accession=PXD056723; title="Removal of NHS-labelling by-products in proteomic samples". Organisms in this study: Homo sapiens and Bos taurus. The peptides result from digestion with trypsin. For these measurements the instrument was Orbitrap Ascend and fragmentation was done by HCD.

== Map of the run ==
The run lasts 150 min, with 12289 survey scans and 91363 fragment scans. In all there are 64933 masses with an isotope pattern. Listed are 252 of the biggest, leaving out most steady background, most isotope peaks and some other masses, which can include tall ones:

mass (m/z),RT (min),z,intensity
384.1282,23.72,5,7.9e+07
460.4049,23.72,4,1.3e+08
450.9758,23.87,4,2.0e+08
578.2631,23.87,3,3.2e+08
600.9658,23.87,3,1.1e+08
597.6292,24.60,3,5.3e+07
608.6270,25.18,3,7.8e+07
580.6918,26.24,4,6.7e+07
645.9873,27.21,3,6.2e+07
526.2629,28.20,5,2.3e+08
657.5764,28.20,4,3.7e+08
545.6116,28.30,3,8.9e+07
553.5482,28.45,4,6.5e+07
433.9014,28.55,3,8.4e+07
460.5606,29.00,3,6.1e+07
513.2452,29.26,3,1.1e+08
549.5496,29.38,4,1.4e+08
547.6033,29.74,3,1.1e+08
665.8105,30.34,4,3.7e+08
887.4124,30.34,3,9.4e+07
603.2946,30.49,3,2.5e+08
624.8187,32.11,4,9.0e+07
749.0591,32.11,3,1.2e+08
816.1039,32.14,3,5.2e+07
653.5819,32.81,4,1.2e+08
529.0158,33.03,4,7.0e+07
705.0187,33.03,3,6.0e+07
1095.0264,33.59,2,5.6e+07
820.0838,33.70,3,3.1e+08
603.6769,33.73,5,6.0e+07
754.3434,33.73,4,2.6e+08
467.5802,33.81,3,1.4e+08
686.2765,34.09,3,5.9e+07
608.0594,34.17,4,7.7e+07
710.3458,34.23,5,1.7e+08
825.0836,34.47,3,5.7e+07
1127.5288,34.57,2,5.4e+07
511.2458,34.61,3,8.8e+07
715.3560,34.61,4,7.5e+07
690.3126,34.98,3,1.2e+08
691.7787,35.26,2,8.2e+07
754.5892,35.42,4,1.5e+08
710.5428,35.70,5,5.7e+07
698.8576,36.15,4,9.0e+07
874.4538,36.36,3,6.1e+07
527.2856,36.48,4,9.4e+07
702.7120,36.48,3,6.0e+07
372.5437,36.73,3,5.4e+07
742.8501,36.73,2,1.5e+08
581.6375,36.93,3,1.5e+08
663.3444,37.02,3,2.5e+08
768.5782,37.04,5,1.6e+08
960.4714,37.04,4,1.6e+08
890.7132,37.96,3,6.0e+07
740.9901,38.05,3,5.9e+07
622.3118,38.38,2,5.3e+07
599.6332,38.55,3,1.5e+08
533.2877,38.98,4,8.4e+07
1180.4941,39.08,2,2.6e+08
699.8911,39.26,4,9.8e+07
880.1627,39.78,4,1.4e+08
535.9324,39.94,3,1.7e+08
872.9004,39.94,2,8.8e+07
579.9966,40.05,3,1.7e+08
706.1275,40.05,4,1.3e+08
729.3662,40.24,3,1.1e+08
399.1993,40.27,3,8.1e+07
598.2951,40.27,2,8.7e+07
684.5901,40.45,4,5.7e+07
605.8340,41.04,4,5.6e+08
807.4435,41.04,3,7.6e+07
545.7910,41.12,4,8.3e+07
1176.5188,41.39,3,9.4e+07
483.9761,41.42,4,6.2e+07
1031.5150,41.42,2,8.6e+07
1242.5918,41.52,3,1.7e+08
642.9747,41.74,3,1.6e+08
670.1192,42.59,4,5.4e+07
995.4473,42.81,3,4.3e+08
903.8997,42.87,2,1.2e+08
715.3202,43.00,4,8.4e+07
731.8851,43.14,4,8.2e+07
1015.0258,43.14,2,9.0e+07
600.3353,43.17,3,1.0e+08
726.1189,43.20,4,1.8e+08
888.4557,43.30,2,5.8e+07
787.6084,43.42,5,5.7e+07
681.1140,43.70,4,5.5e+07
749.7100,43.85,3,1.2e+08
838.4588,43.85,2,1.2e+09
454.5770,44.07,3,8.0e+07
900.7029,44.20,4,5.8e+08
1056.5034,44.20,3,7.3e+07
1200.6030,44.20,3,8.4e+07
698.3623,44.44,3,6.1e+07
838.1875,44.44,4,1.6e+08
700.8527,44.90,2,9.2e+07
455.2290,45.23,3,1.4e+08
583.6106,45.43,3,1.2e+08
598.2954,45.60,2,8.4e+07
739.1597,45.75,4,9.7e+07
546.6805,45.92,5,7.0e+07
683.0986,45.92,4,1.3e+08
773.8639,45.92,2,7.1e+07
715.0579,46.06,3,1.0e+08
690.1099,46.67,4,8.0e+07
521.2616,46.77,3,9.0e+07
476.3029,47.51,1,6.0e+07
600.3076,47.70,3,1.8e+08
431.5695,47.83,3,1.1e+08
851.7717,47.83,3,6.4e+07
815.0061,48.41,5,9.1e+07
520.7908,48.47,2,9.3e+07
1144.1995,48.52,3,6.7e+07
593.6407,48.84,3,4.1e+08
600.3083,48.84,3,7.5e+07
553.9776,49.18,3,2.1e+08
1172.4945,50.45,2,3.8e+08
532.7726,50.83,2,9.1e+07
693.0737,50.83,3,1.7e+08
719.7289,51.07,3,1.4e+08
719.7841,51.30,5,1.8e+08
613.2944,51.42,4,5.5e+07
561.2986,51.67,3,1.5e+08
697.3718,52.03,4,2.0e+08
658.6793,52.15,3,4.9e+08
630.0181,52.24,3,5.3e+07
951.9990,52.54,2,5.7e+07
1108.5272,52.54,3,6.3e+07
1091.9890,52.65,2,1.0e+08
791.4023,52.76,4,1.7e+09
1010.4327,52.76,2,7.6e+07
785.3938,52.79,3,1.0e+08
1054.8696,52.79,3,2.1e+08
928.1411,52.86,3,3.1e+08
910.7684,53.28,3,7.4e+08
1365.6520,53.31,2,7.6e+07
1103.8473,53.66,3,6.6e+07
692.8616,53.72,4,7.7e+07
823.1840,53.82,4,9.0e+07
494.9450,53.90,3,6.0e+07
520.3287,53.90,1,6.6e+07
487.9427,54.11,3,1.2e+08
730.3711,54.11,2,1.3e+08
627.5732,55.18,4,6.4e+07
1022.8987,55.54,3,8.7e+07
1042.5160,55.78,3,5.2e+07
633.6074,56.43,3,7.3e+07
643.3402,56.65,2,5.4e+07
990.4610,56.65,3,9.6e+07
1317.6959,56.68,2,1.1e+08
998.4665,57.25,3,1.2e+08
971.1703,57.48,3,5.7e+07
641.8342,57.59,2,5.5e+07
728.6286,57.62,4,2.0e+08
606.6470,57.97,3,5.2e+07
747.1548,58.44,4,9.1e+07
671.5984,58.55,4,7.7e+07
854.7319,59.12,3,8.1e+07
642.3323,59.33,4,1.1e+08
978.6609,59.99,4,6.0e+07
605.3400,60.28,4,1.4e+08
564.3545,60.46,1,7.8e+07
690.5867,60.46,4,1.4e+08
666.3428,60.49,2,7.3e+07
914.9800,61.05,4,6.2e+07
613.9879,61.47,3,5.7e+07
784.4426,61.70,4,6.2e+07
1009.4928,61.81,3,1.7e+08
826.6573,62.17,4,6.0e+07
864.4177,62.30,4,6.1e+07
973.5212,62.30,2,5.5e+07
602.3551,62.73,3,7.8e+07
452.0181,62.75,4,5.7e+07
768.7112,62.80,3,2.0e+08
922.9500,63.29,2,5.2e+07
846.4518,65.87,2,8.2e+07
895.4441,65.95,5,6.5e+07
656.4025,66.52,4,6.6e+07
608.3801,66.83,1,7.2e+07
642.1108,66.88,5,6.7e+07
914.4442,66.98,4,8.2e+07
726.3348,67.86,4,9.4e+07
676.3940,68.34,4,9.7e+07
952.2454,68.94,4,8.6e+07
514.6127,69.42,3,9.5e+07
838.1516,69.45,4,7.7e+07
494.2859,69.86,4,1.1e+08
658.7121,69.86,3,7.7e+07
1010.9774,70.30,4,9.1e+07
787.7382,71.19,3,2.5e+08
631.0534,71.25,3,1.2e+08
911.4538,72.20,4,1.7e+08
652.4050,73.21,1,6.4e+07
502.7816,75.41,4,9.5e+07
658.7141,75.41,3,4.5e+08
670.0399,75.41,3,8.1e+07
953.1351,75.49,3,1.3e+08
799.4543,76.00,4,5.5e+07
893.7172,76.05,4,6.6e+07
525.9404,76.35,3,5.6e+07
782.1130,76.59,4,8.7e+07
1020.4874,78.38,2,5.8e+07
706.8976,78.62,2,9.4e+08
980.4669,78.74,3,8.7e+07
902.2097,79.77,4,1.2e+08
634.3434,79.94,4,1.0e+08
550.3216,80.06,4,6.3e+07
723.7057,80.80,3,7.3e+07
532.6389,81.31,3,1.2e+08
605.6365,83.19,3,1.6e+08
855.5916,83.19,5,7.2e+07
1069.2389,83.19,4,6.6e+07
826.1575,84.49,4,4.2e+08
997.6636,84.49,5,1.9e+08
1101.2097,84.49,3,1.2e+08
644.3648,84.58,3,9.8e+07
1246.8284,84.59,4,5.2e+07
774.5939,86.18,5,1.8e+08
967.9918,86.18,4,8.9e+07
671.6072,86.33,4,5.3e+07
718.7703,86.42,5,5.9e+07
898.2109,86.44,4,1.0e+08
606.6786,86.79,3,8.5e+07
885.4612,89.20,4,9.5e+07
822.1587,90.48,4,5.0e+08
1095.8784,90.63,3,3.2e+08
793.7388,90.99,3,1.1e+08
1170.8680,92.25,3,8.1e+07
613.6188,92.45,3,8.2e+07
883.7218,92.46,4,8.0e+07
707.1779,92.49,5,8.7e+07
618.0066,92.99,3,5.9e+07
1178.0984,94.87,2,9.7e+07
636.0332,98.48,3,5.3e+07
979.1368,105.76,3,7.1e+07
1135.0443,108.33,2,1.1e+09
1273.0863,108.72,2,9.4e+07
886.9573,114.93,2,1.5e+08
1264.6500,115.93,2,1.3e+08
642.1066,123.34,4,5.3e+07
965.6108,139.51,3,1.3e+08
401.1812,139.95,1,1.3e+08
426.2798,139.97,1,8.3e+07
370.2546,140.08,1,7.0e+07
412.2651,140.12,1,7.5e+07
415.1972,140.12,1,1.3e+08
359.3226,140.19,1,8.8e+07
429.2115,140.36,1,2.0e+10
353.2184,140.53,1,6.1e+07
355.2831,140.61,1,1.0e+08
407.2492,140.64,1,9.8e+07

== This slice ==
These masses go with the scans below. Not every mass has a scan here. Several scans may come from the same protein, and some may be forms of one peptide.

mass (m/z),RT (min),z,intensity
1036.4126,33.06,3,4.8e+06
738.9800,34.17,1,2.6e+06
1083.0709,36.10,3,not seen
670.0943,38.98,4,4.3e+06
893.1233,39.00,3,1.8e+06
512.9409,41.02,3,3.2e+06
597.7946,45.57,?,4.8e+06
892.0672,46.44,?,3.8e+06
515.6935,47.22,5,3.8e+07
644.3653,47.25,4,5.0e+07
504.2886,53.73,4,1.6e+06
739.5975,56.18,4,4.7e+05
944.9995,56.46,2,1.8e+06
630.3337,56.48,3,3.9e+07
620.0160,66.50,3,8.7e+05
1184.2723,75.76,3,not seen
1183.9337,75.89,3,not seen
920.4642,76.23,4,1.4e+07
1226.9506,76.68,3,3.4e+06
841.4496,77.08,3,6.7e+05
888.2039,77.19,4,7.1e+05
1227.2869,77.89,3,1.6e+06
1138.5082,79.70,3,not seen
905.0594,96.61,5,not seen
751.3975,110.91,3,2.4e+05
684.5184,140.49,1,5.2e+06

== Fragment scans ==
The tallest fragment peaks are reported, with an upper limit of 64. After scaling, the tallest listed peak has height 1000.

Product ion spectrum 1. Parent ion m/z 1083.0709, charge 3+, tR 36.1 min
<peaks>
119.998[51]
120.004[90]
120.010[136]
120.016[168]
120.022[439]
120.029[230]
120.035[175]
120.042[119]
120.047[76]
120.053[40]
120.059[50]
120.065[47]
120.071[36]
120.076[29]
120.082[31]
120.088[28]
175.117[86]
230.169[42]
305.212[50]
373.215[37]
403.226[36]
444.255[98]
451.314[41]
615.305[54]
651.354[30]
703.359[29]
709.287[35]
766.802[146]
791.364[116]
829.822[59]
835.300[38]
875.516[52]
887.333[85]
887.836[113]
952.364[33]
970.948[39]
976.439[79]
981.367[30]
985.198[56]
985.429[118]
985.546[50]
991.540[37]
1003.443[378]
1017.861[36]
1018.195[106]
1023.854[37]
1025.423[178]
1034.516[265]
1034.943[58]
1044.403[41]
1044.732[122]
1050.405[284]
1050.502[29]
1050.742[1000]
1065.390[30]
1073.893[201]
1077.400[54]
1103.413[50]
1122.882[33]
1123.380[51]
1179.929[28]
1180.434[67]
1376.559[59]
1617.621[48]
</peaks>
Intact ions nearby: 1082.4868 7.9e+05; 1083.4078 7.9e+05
Labelled peaks: 1050.742 precursor-H3PO4 3+ 13C | 1003.443 y9 | 1050.405 precursor-H3PO4 3+ | 1073.893 b18-H3PO4 2+ | 766.802 b12 2+ | 985.429 y9-H2O | 791.364 y7 | 887.836 b15-H3PO4 2+ 13C | 444.255 y4 | 175.117 y1 | 887.333 b15-H3PO4 2+ | 1180.434 b20-H3PO4 2+ 13C | 829.822 b14-H3PO4 2+ | 1376.559 y12 | 1077.400 precursor-NH3 3+ | 1123.380 b18 2+ 13C | 1103.413 b8-NH3 | 1617.621 y15-H3PO4 | 835.300 b6 | 373.215 y3 | 709.287 b11 2+ | 1122.882 b18 2+ | 1179.929 b20-H3PO4 2+
Proposed sequence: (+42.01)-MDRTC(+57.02)EERPAEDGS(+79.97)DEEDPDSMEAPTR
How sure: strong, 90%
Source protein: WD repeat-containing protein 55 (WDR55, Q9H6Y2)

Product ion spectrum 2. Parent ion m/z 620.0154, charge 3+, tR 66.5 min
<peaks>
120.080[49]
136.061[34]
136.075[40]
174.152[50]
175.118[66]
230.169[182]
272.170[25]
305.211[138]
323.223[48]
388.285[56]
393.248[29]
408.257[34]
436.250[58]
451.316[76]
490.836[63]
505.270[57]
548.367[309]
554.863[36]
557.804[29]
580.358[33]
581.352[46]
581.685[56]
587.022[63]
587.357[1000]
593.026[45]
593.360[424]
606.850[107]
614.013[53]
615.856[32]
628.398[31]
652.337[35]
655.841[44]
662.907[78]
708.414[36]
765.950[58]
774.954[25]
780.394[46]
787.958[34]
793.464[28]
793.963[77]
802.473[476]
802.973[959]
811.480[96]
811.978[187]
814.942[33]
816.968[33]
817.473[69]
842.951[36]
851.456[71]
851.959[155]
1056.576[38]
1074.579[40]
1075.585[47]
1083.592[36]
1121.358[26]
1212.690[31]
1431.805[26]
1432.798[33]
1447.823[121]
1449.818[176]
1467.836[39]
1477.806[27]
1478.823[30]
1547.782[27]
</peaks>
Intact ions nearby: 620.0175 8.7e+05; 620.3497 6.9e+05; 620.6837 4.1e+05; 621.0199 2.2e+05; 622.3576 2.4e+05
Labelled peaks: 587.357 precursor-H3PO4 3+ | 548.367 y2 | 305.211 cleaved tag | 606.850 b5-H3PO4 2+ | 662.907 y6-H3PO4 2+ | 451.316 y1 | 490.836 y3 2+ | 436.250 b1 | 505.270 b2-H3PO4 | 614.013 precursor-H2O 3+ | 120.080 imm(F) | 780.394 b4-H3PO4 | 655.841 b5 2+ | 554.863 y4 2+ | 652.337 b3-H3PO4 | 408.257 a1 | 628.398 y5 2+ | 1212.690 b5-H3PO4
Proposed sequence: (+304.21)-MS(+79.97)FQK(+304.21)PK(+304.21)
How sure: very strong, 99%
Source protein: Oxidation resistance protein 1 (OXR1, Q8N573)

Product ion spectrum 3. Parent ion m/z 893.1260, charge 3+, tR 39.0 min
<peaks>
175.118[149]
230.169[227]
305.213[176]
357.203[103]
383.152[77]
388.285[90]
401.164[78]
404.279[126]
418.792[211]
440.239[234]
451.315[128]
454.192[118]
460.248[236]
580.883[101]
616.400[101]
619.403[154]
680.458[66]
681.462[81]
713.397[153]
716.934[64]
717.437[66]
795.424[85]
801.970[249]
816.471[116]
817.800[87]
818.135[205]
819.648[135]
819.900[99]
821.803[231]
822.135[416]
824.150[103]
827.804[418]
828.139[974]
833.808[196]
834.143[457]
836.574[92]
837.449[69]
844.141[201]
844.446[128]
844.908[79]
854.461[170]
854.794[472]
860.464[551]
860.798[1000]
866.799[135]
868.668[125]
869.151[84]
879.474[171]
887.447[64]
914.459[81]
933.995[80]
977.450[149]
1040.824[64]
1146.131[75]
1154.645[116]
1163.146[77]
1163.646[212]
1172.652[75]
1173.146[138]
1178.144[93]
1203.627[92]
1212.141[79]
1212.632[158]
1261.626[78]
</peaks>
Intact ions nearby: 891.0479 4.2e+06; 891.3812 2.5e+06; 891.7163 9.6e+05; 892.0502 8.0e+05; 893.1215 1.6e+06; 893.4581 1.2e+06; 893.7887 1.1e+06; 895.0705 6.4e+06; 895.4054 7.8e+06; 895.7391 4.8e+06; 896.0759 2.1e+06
Labelled peaks: 860.798 precursor-H3PO4 3+ 13C | 860.464 precursor-H3PO4 3+ | 801.970 b12-H3PO4 2+ | 460.248 y4 | 440.239 y8-H3PO4 2+ | 418.792 b2 2+ | 305.213 cleaved tag | 879.474 y8-H3PO4 | 713.397 y6 | 977.450 y8 | 175.118 y1 | 404.279 b1 | 357.203 y6 2+ | 580.883 b6 2+ | 616.400 b7 2+ | 836.574 b2 | 933.995 b14-H3PO4 2+ | 717.437 b10 2+ 13C | 887.447 precursor-NH3 3+ | 716.934 b10 2+
Proposed sequence: (+304.21)-VK(+304.21)PVGAAGGSST(+79.97)PS(+79.97)PRPSTR
How sure: moderate, 80%
Other contenders: (+304.21)-VK(+304.21)PVGAAGGSS(+79.97)TPS(+79.97)PRPSTR, very weak, 5%
Localization is not certain.
Source protein: Killer cell lectin-like receptor subfamily G member 2 (KLRG2, A4D1S0)

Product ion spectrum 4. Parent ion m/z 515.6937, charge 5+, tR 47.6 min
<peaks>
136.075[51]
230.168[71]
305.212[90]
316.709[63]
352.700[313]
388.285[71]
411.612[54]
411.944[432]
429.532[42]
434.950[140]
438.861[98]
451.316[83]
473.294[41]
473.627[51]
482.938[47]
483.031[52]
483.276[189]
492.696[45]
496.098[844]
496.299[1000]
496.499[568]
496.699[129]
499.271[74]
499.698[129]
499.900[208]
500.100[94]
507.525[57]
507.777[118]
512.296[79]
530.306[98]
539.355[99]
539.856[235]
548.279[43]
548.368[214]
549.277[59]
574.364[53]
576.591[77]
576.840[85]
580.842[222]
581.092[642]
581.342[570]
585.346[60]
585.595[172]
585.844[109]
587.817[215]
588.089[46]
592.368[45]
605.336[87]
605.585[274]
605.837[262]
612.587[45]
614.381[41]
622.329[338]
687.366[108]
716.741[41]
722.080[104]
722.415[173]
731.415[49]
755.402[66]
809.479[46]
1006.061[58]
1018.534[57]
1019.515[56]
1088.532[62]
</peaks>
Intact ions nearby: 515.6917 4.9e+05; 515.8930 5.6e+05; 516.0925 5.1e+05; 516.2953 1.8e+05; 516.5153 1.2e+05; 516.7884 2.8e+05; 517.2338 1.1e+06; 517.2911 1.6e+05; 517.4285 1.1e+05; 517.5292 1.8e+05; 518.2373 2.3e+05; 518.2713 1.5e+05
Labelled peaks: 496.299 precursor-H3PO4 5+ 13C | 496.098 precursor-H3PO4 5+ | 496.499 precursor-H3PO4 5+ 13C2 | 411.944 y5 3+ | 622.329 b9-H3PO4 2+ | 352.700 b4 2+ | 587.817 b8 2+ | 548.368 y2 | 496.699 precursor-H3PO4 5+ 13C3 | 687.366 b4-NH3 | 530.306 b7 2+ | 305.212 cleaved tag | 451.316 y1
Proposed sequence: (+304.21)-RAGDLLEDS(+79.97)PK(+304.21)RPK(+304.21)
How sure: strong, 90%
Source protein: Hepatoma-derived growth factor (HDGF, P51858)

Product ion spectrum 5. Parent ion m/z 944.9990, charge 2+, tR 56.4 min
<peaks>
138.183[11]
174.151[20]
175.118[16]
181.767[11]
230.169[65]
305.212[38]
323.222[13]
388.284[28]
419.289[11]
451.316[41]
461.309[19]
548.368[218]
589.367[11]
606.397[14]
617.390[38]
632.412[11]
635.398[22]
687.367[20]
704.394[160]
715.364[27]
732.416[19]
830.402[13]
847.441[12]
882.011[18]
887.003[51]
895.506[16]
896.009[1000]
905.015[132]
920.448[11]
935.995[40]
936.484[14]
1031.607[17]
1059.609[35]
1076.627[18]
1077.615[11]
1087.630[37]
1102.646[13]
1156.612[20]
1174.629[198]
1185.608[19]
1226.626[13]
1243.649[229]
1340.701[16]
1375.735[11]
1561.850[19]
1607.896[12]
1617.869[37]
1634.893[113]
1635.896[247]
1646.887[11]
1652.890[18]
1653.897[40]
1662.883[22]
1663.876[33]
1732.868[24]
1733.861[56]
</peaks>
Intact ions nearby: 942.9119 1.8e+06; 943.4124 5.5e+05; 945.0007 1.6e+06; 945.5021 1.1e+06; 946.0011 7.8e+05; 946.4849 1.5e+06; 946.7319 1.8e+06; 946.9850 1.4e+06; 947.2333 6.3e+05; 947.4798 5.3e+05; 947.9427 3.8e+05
Labelled peaks: 896.009 precursor-H3PO4 2+ | 1243.649 b9-H3PO4 | 548.368 y2 | 1174.629 b8 | 704.394 b4 | 451.316 y1 | 935.995 precursor-H2O 2+ | 305.212 cleaved tag | 617.390 y3-H3PO4 | 1087.630 y7-H3PO4 | 1059.609 b7 | 715.364 y3 | 687.367 b4-NH3 | 1156.612 b8-H2O | 461.309 b1 | 732.416 y4-H3PO4 | 1185.608 y7 | 1031.607 a7 | 1340.701 b10-H3PO4 | 936.484 precursor-NH3 2+ | 830.402 y4 | 589.367 b3
Proposed sequence: (+304.21)-RAGDLLEDS(+79.97)PK(+304.21)
How sure: very strong, 99%
Source protein: Hepatoma-derived growth factor (HDGF, P51858)

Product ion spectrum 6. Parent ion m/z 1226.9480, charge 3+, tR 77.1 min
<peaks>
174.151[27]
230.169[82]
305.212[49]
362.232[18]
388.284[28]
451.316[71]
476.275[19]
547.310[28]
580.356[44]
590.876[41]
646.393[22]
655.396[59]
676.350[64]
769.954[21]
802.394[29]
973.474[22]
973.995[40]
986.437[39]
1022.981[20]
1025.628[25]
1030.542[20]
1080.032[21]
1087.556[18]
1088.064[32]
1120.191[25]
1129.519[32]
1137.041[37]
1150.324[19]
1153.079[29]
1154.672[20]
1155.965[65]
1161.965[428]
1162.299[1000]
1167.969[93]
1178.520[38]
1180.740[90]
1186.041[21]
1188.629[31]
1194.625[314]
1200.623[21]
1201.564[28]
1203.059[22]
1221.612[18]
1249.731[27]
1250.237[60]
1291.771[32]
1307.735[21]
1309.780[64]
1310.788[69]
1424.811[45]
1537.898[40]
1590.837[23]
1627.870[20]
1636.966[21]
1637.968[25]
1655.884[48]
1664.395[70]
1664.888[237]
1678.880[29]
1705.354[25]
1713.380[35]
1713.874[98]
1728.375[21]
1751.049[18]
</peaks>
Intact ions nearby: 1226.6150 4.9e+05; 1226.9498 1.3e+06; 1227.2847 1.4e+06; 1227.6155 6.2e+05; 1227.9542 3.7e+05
Labelled peaks: 1180.740 y5 | 451.316 y1 | 1310.788 y6 13C | 1309.780 y6 | 676.350 b4 | 655.396 y6 2+ | 305.212 cleaved tag | 1424.811 y7 | 580.356 y2 | 590.876 y5 2+ | 1537.898 y8 | 1291.771 y6-H2O | 802.394 b6-H3PO4 | 547.310 b3 | 1120.191 y12 2+ | 1637.968 y9 13C | 646.393 y6-H2O 2+ | 1636.966 y9 | 476.275 b2 | 362.232 b1
Proposed sequence: (+304.21)-GNAEGS(+79.97)S(+79.97)DEEGK(+304.21)LVIDEPAK(+304.21)EK(+304.21)
How sure: very strong, 99%
Source protein: Hepatoma-derived growth factor (HDGF, P51858)

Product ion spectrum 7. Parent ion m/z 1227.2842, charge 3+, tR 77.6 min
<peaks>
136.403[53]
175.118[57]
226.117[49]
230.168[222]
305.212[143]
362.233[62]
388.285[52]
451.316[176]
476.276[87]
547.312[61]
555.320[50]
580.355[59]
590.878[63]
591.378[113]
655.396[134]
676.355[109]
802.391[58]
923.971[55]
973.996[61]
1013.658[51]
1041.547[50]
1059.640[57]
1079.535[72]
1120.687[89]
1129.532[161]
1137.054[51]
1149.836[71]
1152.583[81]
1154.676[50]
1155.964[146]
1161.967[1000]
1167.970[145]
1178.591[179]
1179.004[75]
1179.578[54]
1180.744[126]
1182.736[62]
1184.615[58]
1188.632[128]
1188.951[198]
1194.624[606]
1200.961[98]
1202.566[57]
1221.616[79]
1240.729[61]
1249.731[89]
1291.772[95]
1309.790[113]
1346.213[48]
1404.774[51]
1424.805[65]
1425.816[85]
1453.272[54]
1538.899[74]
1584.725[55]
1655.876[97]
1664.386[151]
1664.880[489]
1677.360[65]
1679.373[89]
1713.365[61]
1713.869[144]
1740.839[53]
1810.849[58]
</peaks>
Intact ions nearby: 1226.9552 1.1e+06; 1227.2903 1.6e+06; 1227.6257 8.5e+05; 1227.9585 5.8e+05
Labelled peaks: 451.316 y1 | 305.212 cleaved tag | 655.396 y6 2+ | 1180.744 y5 | 1309.790 y6 | 591.378 y5 2+ 13C | 676.355 b4 | 1291.772 y6-H2O | 476.276 b2 | 1425.816 y7 13C | 1424.805 y7 | 590.878 y5 2+ | 362.233 b1 | 547.312 b3 | 1240.729 y14-NH3 2+ | 580.355 y2 | 802.391 b6-H3PO4 | 1453.272 y18-H3PO4 2+
Proposed sequence: (+304.21)-GNAEGS(+79.97)S(+79.97)DEEGK(+304.21)LVIDEPAK(+304.21)EK(+304.21) as its M+1 isotope
How sure: strong, 90%
Source protein: Hepatoma-derived growth factor (HDGF, P51858)

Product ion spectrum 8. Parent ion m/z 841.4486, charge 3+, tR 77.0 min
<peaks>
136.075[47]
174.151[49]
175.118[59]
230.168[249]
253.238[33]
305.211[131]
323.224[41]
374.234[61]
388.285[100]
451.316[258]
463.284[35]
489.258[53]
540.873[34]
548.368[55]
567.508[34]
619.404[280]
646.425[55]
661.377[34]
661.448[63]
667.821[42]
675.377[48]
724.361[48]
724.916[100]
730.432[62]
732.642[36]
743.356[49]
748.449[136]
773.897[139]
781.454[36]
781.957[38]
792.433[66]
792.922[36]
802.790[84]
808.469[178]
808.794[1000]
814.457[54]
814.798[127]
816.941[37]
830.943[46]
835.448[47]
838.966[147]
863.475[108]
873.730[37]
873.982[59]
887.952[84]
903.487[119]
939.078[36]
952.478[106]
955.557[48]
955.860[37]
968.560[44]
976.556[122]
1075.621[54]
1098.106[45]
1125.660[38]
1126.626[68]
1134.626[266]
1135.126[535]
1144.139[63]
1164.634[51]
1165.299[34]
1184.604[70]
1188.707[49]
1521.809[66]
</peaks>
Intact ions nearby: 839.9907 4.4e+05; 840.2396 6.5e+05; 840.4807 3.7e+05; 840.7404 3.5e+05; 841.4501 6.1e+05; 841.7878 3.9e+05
Labelled peaks: 808.794 precursor-H3PO4 3+ | 619.404 y3 | 451.316 y1 | 838.966 b10-H3PO4 2+ | 773.897 b8 2+ | 748.449 y4 | 305.211 cleaved tag | 976.556 y6 | 903.487 b11-H3PO4 2+ | 863.475 y5 | 952.478 b11 2+ | 724.916 b8-H3PO4 2+ | 887.952 b10 2+ | 730.432 y4-H2O | 1075.621 y7 | 489.258 b2-H3PO4 | 1188.707 y8 | 675.377 b7-H3PO4 2+ | 724.361 b7 2+ | 835.448 precursor-H2O 3+ | 968.560 y12 2+ | 667.821 b6 2+ | 781.957 b9-H3PO4 2+ 13C | 781.454 b9-H3PO4 2+
Proposed sequence: (+304.21)-S(+79.97)DEEGK(+304.21)LVIDEPAK(+304.21)
How sure: very strong, 99%
Source protein: Hepatoma-derived growth factor (HDGF, P51858)

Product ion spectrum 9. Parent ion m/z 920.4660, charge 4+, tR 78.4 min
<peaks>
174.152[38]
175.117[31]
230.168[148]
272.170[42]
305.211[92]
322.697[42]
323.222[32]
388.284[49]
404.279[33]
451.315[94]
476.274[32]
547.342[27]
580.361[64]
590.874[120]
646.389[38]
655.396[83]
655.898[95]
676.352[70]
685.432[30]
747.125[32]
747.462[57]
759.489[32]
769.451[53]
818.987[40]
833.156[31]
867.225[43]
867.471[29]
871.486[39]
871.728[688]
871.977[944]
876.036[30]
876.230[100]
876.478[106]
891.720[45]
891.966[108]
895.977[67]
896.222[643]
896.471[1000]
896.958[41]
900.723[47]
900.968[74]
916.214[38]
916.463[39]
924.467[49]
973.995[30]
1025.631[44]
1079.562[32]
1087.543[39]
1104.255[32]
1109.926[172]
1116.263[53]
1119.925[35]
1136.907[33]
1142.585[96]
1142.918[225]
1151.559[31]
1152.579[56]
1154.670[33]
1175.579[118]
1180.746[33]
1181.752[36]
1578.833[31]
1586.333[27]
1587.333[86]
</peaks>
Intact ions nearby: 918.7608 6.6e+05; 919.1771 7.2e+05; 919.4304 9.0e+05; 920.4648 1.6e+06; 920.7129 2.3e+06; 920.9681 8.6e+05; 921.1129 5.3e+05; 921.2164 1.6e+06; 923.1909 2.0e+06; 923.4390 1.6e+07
Same neutral mass as scan 6, at another charge. The peaks in common include that scan's b2, b4, y1, y2, y5, y5 2+ and y6 2+.
Labelled peaks: 590.874 y5 2+ | 655.898 y6 2+ 13C | 451.315 y1 | 305.211 cleaved tag | 655.396 y6 2+ | 676.352 b4 | 895.977 precursor-H3PO4 4+ | 580.361 y2 | 747.462 y12 3+ 13C | 769.451 y8 2+ | 818.987 y9 2+ | 871.486 y15 3+ | 916.463 precursor-NH3 4+ 13C | 916.214 precursor-NH3 4+ | 646.389 y6-H2O 2+ | 1181.752 y5 13C | 1180.746 y5 | 476.274 b2 | 747.125 y12 3+ | 833.156 y14 3+
Proposed sequence: (+304.21)-GNAEGS(+79.97)S(+79.97)DEEGK(+304.21)LVIDEPAK(+304.21)EK(+304.21)
How sure: strong, 90%
Source protein: Hepatoma-derived growth factor (HDGF, P51858)

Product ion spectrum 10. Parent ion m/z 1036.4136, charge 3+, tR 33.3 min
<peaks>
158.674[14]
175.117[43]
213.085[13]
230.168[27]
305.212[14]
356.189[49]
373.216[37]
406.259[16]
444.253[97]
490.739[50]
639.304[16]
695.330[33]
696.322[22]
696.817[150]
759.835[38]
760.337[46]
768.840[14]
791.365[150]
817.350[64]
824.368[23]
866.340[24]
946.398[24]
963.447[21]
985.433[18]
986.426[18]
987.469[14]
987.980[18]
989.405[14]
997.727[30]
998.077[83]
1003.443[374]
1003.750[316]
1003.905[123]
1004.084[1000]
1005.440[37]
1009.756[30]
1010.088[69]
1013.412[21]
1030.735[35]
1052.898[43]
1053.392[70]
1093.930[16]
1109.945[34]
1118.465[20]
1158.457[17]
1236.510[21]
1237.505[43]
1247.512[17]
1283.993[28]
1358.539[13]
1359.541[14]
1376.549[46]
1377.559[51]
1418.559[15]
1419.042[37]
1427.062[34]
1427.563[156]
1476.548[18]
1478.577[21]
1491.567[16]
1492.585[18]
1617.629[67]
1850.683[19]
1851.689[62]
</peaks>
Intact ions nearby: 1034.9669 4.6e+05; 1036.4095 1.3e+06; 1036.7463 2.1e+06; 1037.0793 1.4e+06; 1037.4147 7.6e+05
Compared with scan 1, the neutral mass is about 139.97 Da lighter. The peaks in common include scan 1's y1, y3, y4, y7, y9 and y12. Moved by the same mass, divided by the ion's charge: scan 1's b6 to 695.330 (b3 here), b11 2+ to 639.304 (b8 2+ here), b12 2+ to 696.817 (b9 2+ here), b18 2+ to 1052.898 (b15 2+ here).
Labelled peaks: 1004.084 precursor-H3PO4 3+ 13C | 1003.443 y9 | 1003.750 precursor-H3PO4 3+ | 696.817 b9 2+ | 791.365 y7 | 1003.905 b15-H3PO4 2+ | 444.253 y4 | 1053.392 b15 2+ 13C | 1617.629 y15-H3PO4 | 817.350 b12-H3PO4 2+ | 1377.559 y12 13C | 490.739 b5 2+ | 356.189 y3-NH3 | 1376.549 y12 | 760.337 b11-H3PO4 2+ 13C | 175.117 y1 | 1052.898 b15 2+ | 759.835 b11-H3PO4 2+ | 373.216 y3 | 1030.735 precursor-NH3 3+ | 1109.945 b17-H3PO4 2+ | 695.330 b3 | 946.398 b14-H3PO4 2+ | 866.340 b12 2+ | 824.368 b4 | 963.447 b5-NH3 | 1118.465 y10 | 985.433 y9-H2O | 1247.512 y11 | 1491.567 y13 | 406.259 b1 | 639.304 b8 2+ | 305.212 cleaved tag | 1359.541 y12-H2O 13C | 1358.539 y12-H2O | 213.085 int(DP)
Proposed sequence: (+304.21)-TC(+57.02)EERPAEDGS(+79.97)DEEDPDSMEAPTR
How sure: very strong, 99%
Source protein: WD repeat-containing protein 55 (WDR55, Q9H6Y2)

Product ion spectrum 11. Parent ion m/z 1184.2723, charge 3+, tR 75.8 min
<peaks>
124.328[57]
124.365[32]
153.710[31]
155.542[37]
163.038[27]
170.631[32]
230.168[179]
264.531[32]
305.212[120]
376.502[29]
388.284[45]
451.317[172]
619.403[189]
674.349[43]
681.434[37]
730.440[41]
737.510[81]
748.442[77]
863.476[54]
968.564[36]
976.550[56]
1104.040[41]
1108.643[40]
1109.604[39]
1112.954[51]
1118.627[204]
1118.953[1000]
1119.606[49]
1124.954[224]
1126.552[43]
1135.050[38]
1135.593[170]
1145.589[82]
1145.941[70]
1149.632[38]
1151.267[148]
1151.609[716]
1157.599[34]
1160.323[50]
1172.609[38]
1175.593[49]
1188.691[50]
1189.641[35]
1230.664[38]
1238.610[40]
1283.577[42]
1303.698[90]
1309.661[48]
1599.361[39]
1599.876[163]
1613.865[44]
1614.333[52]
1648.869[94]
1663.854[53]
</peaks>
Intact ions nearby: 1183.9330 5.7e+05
Labelled peaks: 1151.609 precursor-H3PO4 3+ 13C | 619.403 y3 | 451.317 y1 | 1151.267 precursor-H3PO4 3+ | 305.212 cleaved tag | 737.510 b1 | 748.442 y4 | 976.550 y6 | 863.476 y5 | 1188.691 y8 | 730.440 y4-H2O | 1108.643 b5 | 1172.609 y16-H3PO4 2+ | 968.564 y12 2+
Proposed sequence: (+304.21)-K(+304.21)GNAEGS(+79.97)S(+79.97)DEEGK(+304.21)LVIDEPAK(+304.21) as its M+1 isotope
How sure: strong, 90%
Source protein: Hepatoma-derived growth factor (HDGF, P51858)

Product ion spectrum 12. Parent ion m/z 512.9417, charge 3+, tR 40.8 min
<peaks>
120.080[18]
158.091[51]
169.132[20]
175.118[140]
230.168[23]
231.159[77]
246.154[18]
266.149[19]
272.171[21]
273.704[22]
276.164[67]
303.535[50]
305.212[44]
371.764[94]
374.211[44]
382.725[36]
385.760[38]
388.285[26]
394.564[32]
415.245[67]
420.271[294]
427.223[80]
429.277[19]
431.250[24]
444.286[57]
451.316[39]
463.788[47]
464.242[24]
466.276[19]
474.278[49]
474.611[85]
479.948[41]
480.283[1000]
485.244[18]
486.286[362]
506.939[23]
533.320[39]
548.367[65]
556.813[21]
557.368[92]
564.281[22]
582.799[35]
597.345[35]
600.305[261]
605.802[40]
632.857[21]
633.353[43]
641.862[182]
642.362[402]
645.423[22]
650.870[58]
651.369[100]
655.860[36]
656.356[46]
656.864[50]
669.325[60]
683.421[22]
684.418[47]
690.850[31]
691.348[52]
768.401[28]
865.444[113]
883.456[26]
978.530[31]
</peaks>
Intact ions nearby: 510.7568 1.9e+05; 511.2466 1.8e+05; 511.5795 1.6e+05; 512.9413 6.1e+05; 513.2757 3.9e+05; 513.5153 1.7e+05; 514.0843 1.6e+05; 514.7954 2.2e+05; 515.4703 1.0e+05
Labelled peaks: 480.283 precursor-H3PO4 3+ | 420.271 b5-H3PO4 2+ | 600.305 y5 | 175.118 y1 | 865.444 y8-H3PO4 | 557.368 b2-NH3 | 231.159 b1 2+ | 669.325 y6-H3PO4 | 158.091 y1-NH3 | 374.211 y3 | 305.212 cleaved tag | 533.320 b7-H3PO4 2+ | 385.760 b4 2+ | 597.345 b8-H3PO4 2+ | 978.530 y9-H3PO4 | 768.401 y7-H3PO4 | 506.939 precursor-H2O 3+ | 485.244 y4-H2O | 246.154 y2
Proposed sequence: (+304.21)-RIPVS(+79.97)PEQAR
How sure: very strong, 99%
Source protein: Actin-related protein 8 (ACTR8, Q9H981)

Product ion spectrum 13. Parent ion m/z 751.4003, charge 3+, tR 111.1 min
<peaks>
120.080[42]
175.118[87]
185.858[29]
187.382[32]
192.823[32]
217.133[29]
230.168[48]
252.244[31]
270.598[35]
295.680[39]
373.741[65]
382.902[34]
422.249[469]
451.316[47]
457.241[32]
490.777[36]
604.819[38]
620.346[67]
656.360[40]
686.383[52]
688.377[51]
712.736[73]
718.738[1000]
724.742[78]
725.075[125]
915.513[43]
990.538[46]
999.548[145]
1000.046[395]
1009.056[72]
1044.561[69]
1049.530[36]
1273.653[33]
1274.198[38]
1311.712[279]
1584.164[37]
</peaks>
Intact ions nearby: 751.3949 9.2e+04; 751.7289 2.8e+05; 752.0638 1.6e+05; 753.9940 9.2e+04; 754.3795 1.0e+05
Labelled peaks: 718.738 precursor-H3PO4 3+ | 422.249 b5-H3PO4 2+ | 1311.712 y13 | 175.118 y1 | 1044.561 y10 | 620.346 b9-H3PO4 2+ | 990.538 b17-H3PO4 2+ | 915.513 y9 | 656.360 y13 2+ | 295.680 b2 2+ | 604.819 b8 2+
Proposed sequence: (+304.21)-ERALS(+79.97)PGLEESGLGLLAR
How sure: strong, 90%
Source protein: Trinucleotide repeat-containing gene 18 protein (TNRC18, O15417)

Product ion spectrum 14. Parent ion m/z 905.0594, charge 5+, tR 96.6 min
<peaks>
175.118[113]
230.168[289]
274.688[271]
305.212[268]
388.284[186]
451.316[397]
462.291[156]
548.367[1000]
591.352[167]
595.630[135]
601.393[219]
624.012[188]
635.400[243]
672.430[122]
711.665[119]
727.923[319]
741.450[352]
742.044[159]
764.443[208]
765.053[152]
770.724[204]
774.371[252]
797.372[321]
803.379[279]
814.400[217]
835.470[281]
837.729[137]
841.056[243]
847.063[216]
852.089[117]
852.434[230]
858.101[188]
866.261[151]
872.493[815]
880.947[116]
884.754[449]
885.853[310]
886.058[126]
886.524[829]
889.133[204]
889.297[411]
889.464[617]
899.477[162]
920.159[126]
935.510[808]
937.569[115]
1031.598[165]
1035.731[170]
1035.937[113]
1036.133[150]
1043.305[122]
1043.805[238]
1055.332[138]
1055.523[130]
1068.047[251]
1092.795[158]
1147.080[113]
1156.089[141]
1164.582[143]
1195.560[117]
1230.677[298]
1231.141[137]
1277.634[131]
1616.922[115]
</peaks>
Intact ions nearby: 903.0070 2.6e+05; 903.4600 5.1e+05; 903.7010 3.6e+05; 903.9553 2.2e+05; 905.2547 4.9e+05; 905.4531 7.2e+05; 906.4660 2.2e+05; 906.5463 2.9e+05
Labelled peaks: nothing assigned
Proposed sequence: unknown

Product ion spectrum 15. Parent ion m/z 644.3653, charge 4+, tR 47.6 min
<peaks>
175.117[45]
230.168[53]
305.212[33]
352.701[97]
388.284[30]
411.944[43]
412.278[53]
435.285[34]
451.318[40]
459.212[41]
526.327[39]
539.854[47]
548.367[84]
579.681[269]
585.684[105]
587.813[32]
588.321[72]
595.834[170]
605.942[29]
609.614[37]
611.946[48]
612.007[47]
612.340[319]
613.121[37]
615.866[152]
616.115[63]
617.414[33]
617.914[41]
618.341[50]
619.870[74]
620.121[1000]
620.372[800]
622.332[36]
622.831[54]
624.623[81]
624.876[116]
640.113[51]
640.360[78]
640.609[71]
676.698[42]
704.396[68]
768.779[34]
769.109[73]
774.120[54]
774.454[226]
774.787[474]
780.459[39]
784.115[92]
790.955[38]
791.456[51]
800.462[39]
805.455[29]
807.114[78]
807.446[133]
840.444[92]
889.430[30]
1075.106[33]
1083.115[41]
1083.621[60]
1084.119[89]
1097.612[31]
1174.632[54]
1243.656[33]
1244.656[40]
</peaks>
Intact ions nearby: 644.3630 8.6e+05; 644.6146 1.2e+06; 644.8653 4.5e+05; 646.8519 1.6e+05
The same neutral mass as scan 4, in a different charge state and at about the same time. Recurring here: that scan's b4 2+, b8 2+, y1, y2 and y5 3+.
Labelled peaks: 352.701 b4 2+ | 548.367 y2 | 640.360 precursor-NH3 4+ 13C | 619.870 precursor-H3PO4 4+ | 640.609 precursor-NH3 4+ 13C2 | 704.396 b4 | 622.831 b9-H3PO4 2+ 13C | 1174.632 b8 | 412.278 y5 3+ 13C | 640.113 precursor-NH3 4+ | 411.944 y5 3+ | 617.914 y5 2+ 13C | 1244.656 b9-H3PO4 13C | 451.318 y1 | 800.462 b5-NH3 | 622.332 b9-H3PO4 2+ | 617.414 y5 2+ | 305.212 cleaved tag | 1243.656 b9-H3PO4 | 587.813 b8 2+
Proposed sequence: (+304.21)-RAGDLLEDS(+79.97)PK(+304.21)RPK(+304.21)
How sure: strong, 90%
Source protein: Hepatoma-derived growth factor (HDGF, P51858)

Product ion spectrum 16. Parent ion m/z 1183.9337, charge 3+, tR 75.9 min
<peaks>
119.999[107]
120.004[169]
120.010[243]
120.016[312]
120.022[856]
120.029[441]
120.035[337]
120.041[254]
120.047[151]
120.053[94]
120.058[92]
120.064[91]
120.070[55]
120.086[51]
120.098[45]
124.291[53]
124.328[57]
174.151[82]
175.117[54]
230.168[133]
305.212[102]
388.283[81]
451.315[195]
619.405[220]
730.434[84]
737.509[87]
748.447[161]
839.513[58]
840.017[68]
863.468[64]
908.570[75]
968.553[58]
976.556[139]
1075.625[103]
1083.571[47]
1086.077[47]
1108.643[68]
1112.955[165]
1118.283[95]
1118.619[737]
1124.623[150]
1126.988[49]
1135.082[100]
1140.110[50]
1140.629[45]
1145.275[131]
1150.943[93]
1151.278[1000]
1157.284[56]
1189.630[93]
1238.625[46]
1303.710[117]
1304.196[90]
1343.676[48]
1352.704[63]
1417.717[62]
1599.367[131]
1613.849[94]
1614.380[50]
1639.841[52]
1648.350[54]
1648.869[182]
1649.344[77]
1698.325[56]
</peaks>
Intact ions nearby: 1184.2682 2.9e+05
Against scan 8, the neutral mass is about 1027.46 Da heavier. Shared peaks include that scan's y1, y3, y4, y5, y6, y7 and y12 2+.
Labelled peaks: 1151.278 precursor-H3PO4 3+ | 619.405 y3 | 451.315 y1 | 748.447 y4 | 976.556 y6 | 1075.625 y7 | 305.212 cleaved tag | 737.509 b1 | 730.434 y4-H2O | 908.570 b3 | 1108.643 b5 | 840.017 y10 2+ 13C | 863.468 y5 | 1352.704 b17-H3PO4 2+ | 839.513 y10 2+ | 968.553 y12 2+ | 1238.625 b15-H3PO4 2+
Proposed sequence: (+304.21)-K(+304.21)GNAEGS(+79.97)S(+79.97)DEEGK(+304.21)LVIDEPAK(+304.21)
How sure: very strong, 99%
Source protein: Hepatoma-derived growth factor (HDGF, P51858)

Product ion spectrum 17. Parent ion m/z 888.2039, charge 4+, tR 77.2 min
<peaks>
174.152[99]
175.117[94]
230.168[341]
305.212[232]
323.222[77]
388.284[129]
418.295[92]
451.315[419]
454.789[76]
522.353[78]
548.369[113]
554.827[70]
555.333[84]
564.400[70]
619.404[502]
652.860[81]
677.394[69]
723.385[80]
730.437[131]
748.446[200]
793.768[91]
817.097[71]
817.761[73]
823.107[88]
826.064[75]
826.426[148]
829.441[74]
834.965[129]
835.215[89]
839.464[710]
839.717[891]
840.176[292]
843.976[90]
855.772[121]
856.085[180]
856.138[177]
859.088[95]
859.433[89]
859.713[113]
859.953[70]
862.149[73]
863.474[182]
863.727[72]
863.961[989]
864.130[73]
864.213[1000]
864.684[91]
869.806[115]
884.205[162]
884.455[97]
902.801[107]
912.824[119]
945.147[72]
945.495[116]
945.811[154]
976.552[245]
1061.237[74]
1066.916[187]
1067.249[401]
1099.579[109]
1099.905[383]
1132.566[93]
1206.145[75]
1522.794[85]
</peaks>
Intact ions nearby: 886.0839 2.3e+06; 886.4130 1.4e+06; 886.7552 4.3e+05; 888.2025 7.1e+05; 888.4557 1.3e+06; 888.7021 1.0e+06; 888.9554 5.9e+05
The same neutral mass as scan 16, in a different charge state. Recurring here: scan 16's y1, y3, y4, y5 and y6.
Labelled peaks: 619.404 y3 | 451.315 y1 | 976.552 y6 | 305.212 cleaved tag | 748.446 y4 | 863.474 y5 | 730.437 y4-H2O | 1132.566 b13-H3PO4 2+ | 555.333 b5 2+ 13C | 522.353 y2 | 454.789 b3 2+ | 554.827 b5 2+
Proposed sequence: (+304.21)-K(+304.21)GNAEGS(+79.97)S(+79.97)DEEGK(+304.21)LVIDEPAK(+304.21)
How sure: strong, 90%
Source protein: Hepatoma-derived growth factor (HDGF, P51858)

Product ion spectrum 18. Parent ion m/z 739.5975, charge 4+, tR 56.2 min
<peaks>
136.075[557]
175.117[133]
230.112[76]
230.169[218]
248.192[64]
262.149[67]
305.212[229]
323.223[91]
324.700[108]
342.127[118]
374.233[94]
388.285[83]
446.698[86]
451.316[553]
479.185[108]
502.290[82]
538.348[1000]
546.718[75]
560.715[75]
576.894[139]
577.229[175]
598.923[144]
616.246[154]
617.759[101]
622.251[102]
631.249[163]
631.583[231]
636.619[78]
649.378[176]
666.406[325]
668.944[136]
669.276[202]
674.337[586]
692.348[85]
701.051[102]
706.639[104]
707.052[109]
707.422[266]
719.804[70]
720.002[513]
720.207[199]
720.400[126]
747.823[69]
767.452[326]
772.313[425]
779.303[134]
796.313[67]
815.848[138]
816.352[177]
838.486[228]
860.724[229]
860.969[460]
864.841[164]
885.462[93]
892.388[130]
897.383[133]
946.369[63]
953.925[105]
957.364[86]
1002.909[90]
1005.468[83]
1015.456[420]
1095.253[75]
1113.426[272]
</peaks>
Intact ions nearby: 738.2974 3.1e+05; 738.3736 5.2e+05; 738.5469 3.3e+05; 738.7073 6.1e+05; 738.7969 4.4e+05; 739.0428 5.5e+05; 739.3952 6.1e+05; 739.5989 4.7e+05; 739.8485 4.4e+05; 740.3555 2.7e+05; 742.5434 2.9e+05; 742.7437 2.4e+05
Labelled peaks: 538.348 y2 | 674.337 b4-H3PO4 | 136.075 imm(Y) | 451.316 y1 | 772.313 b4 | 1015.456 b7-H3PO4 | 767.452 y4 | 666.406 y3 | 1113.426 b7 | 631.583 b13 3+ 13C | 305.212 cleaved tag | 838.486 y5 | 669.276 b14 3+ 13C | 816.352 b12-H3PO4 2+ 13C | 649.378 y3-NH3 | 577.229 b12 3+ 13C | 864.841 b12 2+ | 631.249 b13 3+ | 616.246 int(PHDEH) | 576.894 b12 3+ | 815.848 b12-H3PO4 2+ | 668.944 b14 3+ | 779.303 int(PHDEHY) | 897.383 b13-H3PO4 2+ | 342.127 int(DPE) | 479.185 int(EDPH) | 324.700 y3-H2O 2+ | 953.925 b14-H3PO4 2+ | 706.639 b15 3+ | 1002.909 b14 2+ | 502.290 b2-H3PO4 | 230.112 int(TQ) | 796.313 b11 2+ | 946.369 b13 2+
Proposed sequence: (+304.21)-S(+79.97)QGDPEDPHDEHYLLATQSK(+304.21)
How sure: very strong, 99%
Source protein: Actin-related protein 8 (ACTR8, Q9H981)

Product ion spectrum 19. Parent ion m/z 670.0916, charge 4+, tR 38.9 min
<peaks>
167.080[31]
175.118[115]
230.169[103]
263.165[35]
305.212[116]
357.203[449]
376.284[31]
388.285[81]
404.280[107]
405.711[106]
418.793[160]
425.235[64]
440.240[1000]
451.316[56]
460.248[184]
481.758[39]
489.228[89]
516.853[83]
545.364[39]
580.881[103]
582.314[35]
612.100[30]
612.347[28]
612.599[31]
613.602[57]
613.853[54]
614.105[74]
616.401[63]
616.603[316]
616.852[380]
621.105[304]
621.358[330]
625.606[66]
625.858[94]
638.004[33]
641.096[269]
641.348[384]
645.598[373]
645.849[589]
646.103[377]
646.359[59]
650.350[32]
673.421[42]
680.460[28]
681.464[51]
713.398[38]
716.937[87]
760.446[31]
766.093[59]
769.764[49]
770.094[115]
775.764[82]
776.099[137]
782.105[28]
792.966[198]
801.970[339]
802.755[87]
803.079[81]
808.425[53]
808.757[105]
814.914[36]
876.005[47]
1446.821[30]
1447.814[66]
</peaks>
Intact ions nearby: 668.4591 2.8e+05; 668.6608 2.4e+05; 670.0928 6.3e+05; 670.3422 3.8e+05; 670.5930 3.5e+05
Labelled peaks: 440.240 y8-H3PO4 2+ | 645.849 precursor-H3PO4 4+ 13C | 357.203 y6 2+ | 646.103 precursor-H3PO4 4+ 13C2 | 645.598 precursor-H3PO4 4+ | 801.970 b12-H3PO4 2+ | 460.248 y4 | 418.793 b2 2+ | 305.212 cleaved tag | 175.118 y1 | 404.280 b1 | 580.881 b6 2+ | 489.228 y8 2+ | 716.937 b10 2+ | 516.853 b4 2+ | 616.401 b7 2+ | 646.359 precursor-H3PO4 4+ 13C3 | 673.421 b9 2+ | 545.364 b5 2+ | 713.398 y6 | 760.446 b11 2+ | 376.284 a1
Proposed sequence: (+304.21)-VK(+304.21)PVGAAGGSST(+79.97)PS(+79.97)PRPSTR
How sure: moderate, 80%
Other contenders: (+304.21)-VK(+304.21)PVGAAGGSS(+79.97)TPS(+79.97)PRPSTR, very weak, 15%
Localization is not certain.
Source protein: Killer cell lectin-like receptor subfamily G member 2 (KLRG2, A4D1S0)

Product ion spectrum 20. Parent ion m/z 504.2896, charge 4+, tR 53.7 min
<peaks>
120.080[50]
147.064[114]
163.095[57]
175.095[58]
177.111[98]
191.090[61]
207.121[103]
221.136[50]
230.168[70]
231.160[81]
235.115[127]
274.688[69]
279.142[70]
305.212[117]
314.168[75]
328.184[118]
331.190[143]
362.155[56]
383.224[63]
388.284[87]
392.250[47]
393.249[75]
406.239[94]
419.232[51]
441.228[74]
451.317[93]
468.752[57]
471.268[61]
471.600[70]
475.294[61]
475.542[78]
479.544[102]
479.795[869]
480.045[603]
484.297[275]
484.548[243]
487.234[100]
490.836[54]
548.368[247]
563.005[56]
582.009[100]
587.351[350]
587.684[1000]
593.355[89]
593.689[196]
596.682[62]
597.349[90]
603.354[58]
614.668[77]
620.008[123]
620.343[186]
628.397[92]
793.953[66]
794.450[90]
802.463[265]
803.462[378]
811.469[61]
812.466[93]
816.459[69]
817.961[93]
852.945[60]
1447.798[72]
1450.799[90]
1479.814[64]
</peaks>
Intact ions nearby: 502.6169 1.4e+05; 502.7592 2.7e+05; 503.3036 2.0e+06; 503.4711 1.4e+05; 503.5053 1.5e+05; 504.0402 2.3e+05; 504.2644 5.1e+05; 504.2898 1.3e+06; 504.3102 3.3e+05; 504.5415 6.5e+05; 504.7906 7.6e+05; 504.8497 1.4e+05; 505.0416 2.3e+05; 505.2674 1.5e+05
Relative to scan 2, the neutral mass is about 156.10 Da heavier. Recurring here: that scan's y1, y2, y3 2+ and y5 2+.
Labelled peaks: 479.795 precursor-H3PO4 4+ | 480.045 precursor-H3PO4 4+ 13C | 548.368 y2 | 331.190 b3-H3PO4 2+ | 305.212 cleaved tag | 451.317 y1 | 628.397 y5 2+ | 231.160 b1 2+ | 274.688 y2 2+ | 468.752 b5-H3PO4 2+ | 490.836 y3 2+ | 120.080 imm(F)
Proposed sequence: (+304.21)-RMS(+79.97)FQK(+304.21)PK(+304.21)
How sure: very strong, 99%
Source protein: Oxidation resistance protein 1 (OXR1, Q8N573)

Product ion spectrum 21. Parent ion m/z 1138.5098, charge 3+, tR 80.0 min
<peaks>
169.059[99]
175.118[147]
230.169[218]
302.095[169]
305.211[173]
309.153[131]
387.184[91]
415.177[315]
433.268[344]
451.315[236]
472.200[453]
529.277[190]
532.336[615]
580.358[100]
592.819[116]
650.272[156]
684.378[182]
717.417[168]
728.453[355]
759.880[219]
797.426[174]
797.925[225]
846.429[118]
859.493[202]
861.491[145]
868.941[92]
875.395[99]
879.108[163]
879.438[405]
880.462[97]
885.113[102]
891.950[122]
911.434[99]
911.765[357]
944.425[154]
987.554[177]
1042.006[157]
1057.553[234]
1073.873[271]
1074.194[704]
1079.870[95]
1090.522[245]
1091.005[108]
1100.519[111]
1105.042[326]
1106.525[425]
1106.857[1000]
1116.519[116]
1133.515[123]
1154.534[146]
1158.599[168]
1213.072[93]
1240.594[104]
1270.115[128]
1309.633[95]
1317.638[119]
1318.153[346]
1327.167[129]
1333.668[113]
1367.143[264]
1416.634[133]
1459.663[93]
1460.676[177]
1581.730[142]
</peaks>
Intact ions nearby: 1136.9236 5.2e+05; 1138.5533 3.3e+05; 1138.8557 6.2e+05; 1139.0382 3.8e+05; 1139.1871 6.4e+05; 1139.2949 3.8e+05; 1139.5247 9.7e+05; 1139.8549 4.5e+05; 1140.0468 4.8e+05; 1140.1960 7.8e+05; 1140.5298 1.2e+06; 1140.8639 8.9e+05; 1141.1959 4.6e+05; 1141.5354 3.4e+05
Labelled peaks: nothing assigned
Proposed sequence: not identified

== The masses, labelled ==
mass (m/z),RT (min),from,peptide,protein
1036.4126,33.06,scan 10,(+304.21)-TC(+57.02)EERPAEDGS(+79.97)DEEDPDSMEAPTR,WDR55
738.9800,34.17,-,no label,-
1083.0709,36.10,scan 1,(+42.01)-MDRTC(+57.02)EERPAEDGS(+79.97)DEEDPDSMEAPTR,WDR55
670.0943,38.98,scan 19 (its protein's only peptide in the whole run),(+304.21)-VK(+304.21)PVGAAGGSST(+79.97)PS(+79.97)PRPSTR (site uncertain),KLRG2 (rests on one peptide)
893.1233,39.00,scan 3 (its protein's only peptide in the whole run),(+304.21)-VK(+304.21)PVGAAGGSST(+79.97)PS(+79.97)PRPSTR (site uncertain),KLRG2 (rests on one peptide)
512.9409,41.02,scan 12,(+304.21)-RIPVS(+79.97)PEQAR,ACTR8
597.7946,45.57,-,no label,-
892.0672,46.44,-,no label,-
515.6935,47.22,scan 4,(+304.21)-RAGDLLEDS(+79.97)PK(+304.21)RPK(+304.21),HDGF
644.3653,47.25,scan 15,(+304.21)-RAGDLLEDS(+79.97)PK(+304.21)RPK(+304.21),HDGF
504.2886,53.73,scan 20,(+304.21)-RMS(+79.97)FQK(+304.21)PK(+304.21),OXR1
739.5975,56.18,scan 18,(+304.21)-S(+79.97)QGDPEDPHDEHYLLATQSK(+304.21),ACTR8
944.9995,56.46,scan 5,(+304.21)-RAGDLLEDS(+79.97)PK(+304.21),HDGF
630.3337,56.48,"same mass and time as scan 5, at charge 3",(+304.21)-RAGDLLEDS(+79.97)PK(+304.21),HDGF
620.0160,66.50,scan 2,(+304.21)-MS(+79.97)FQK(+304.21)PK(+304.21),OXR1
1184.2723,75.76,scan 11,(+304.21)-K(+304.21)GNAEGS(+79.97)S(+79.97)DEEGK(+304.21)LVIDEPAK(+304.21) as its M+1 isotope,HDGF
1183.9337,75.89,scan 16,(+304.21)-K(+304.21)GNAEGS(+79.97)S(+79.97)DEEGK(+304.21)LVIDEPAK(+304.21),HDGF
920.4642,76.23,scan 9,(+304.21)-GNAEGS(+79.97)S(+79.97)DEEGK(+304.21)LVIDEPAK(+304.21)EK(+304.21),HDGF
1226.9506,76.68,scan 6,(+304.21)-GNAEGS(+79.97)S(+79.97)DEEGK(+304.21)LVIDEPAK(+304.21)EK(+304.21),HDGF
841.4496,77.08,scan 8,(+304.21)-S(+79.97)DEEGK(+304.21)LVIDEPAK(+304.21),HDGF
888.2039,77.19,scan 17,(+304.21)-K(+304.21)GNAEGS(+79.97)S(+79.97)DEEGK(+304.21)LVIDEPAK(+304.21),HDGF
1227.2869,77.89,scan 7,(+304.21)-GNAEGS(+79.97)S(+79.97)DEEGK(+304.21)LVIDEPAK(+304.21)EK(+304.21) as its M+1 isotope,HDGF
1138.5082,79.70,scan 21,no label,-
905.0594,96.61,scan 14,no label,-
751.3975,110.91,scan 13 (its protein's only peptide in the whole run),(+304.21)-ERALS(+79.97)PGLEESGLGLLAR,TNRC18 (rests on one peptide)
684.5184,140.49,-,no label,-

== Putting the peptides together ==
- Scans 1 and 10: 2 peptides of WD repeat-containing protein 55 (WDR55, Q9H6Y2). These scans cover residues 1-27 of its 383 residues.
- Scans 2 and 20: 2 peptides of Oxidation resistance protein 1 (OXR1, Q8N573). These scans cover residues 89-96 of its 874 residues.
- Scans 4, 5, 6, 7, 8, 9, 11, 15, 16 and 17: 5 peptides of Hepatoma-derived growth factor (HDGF, P51858). These scans cover residues 126-148 and 157-170 of its 240 residues.
- Scans 12 and 18: 2 peptides of Actin-related protein 8 (ACTR8, Q9H981). These scans cover residues 128-137 and 412-431 of its 624 residues.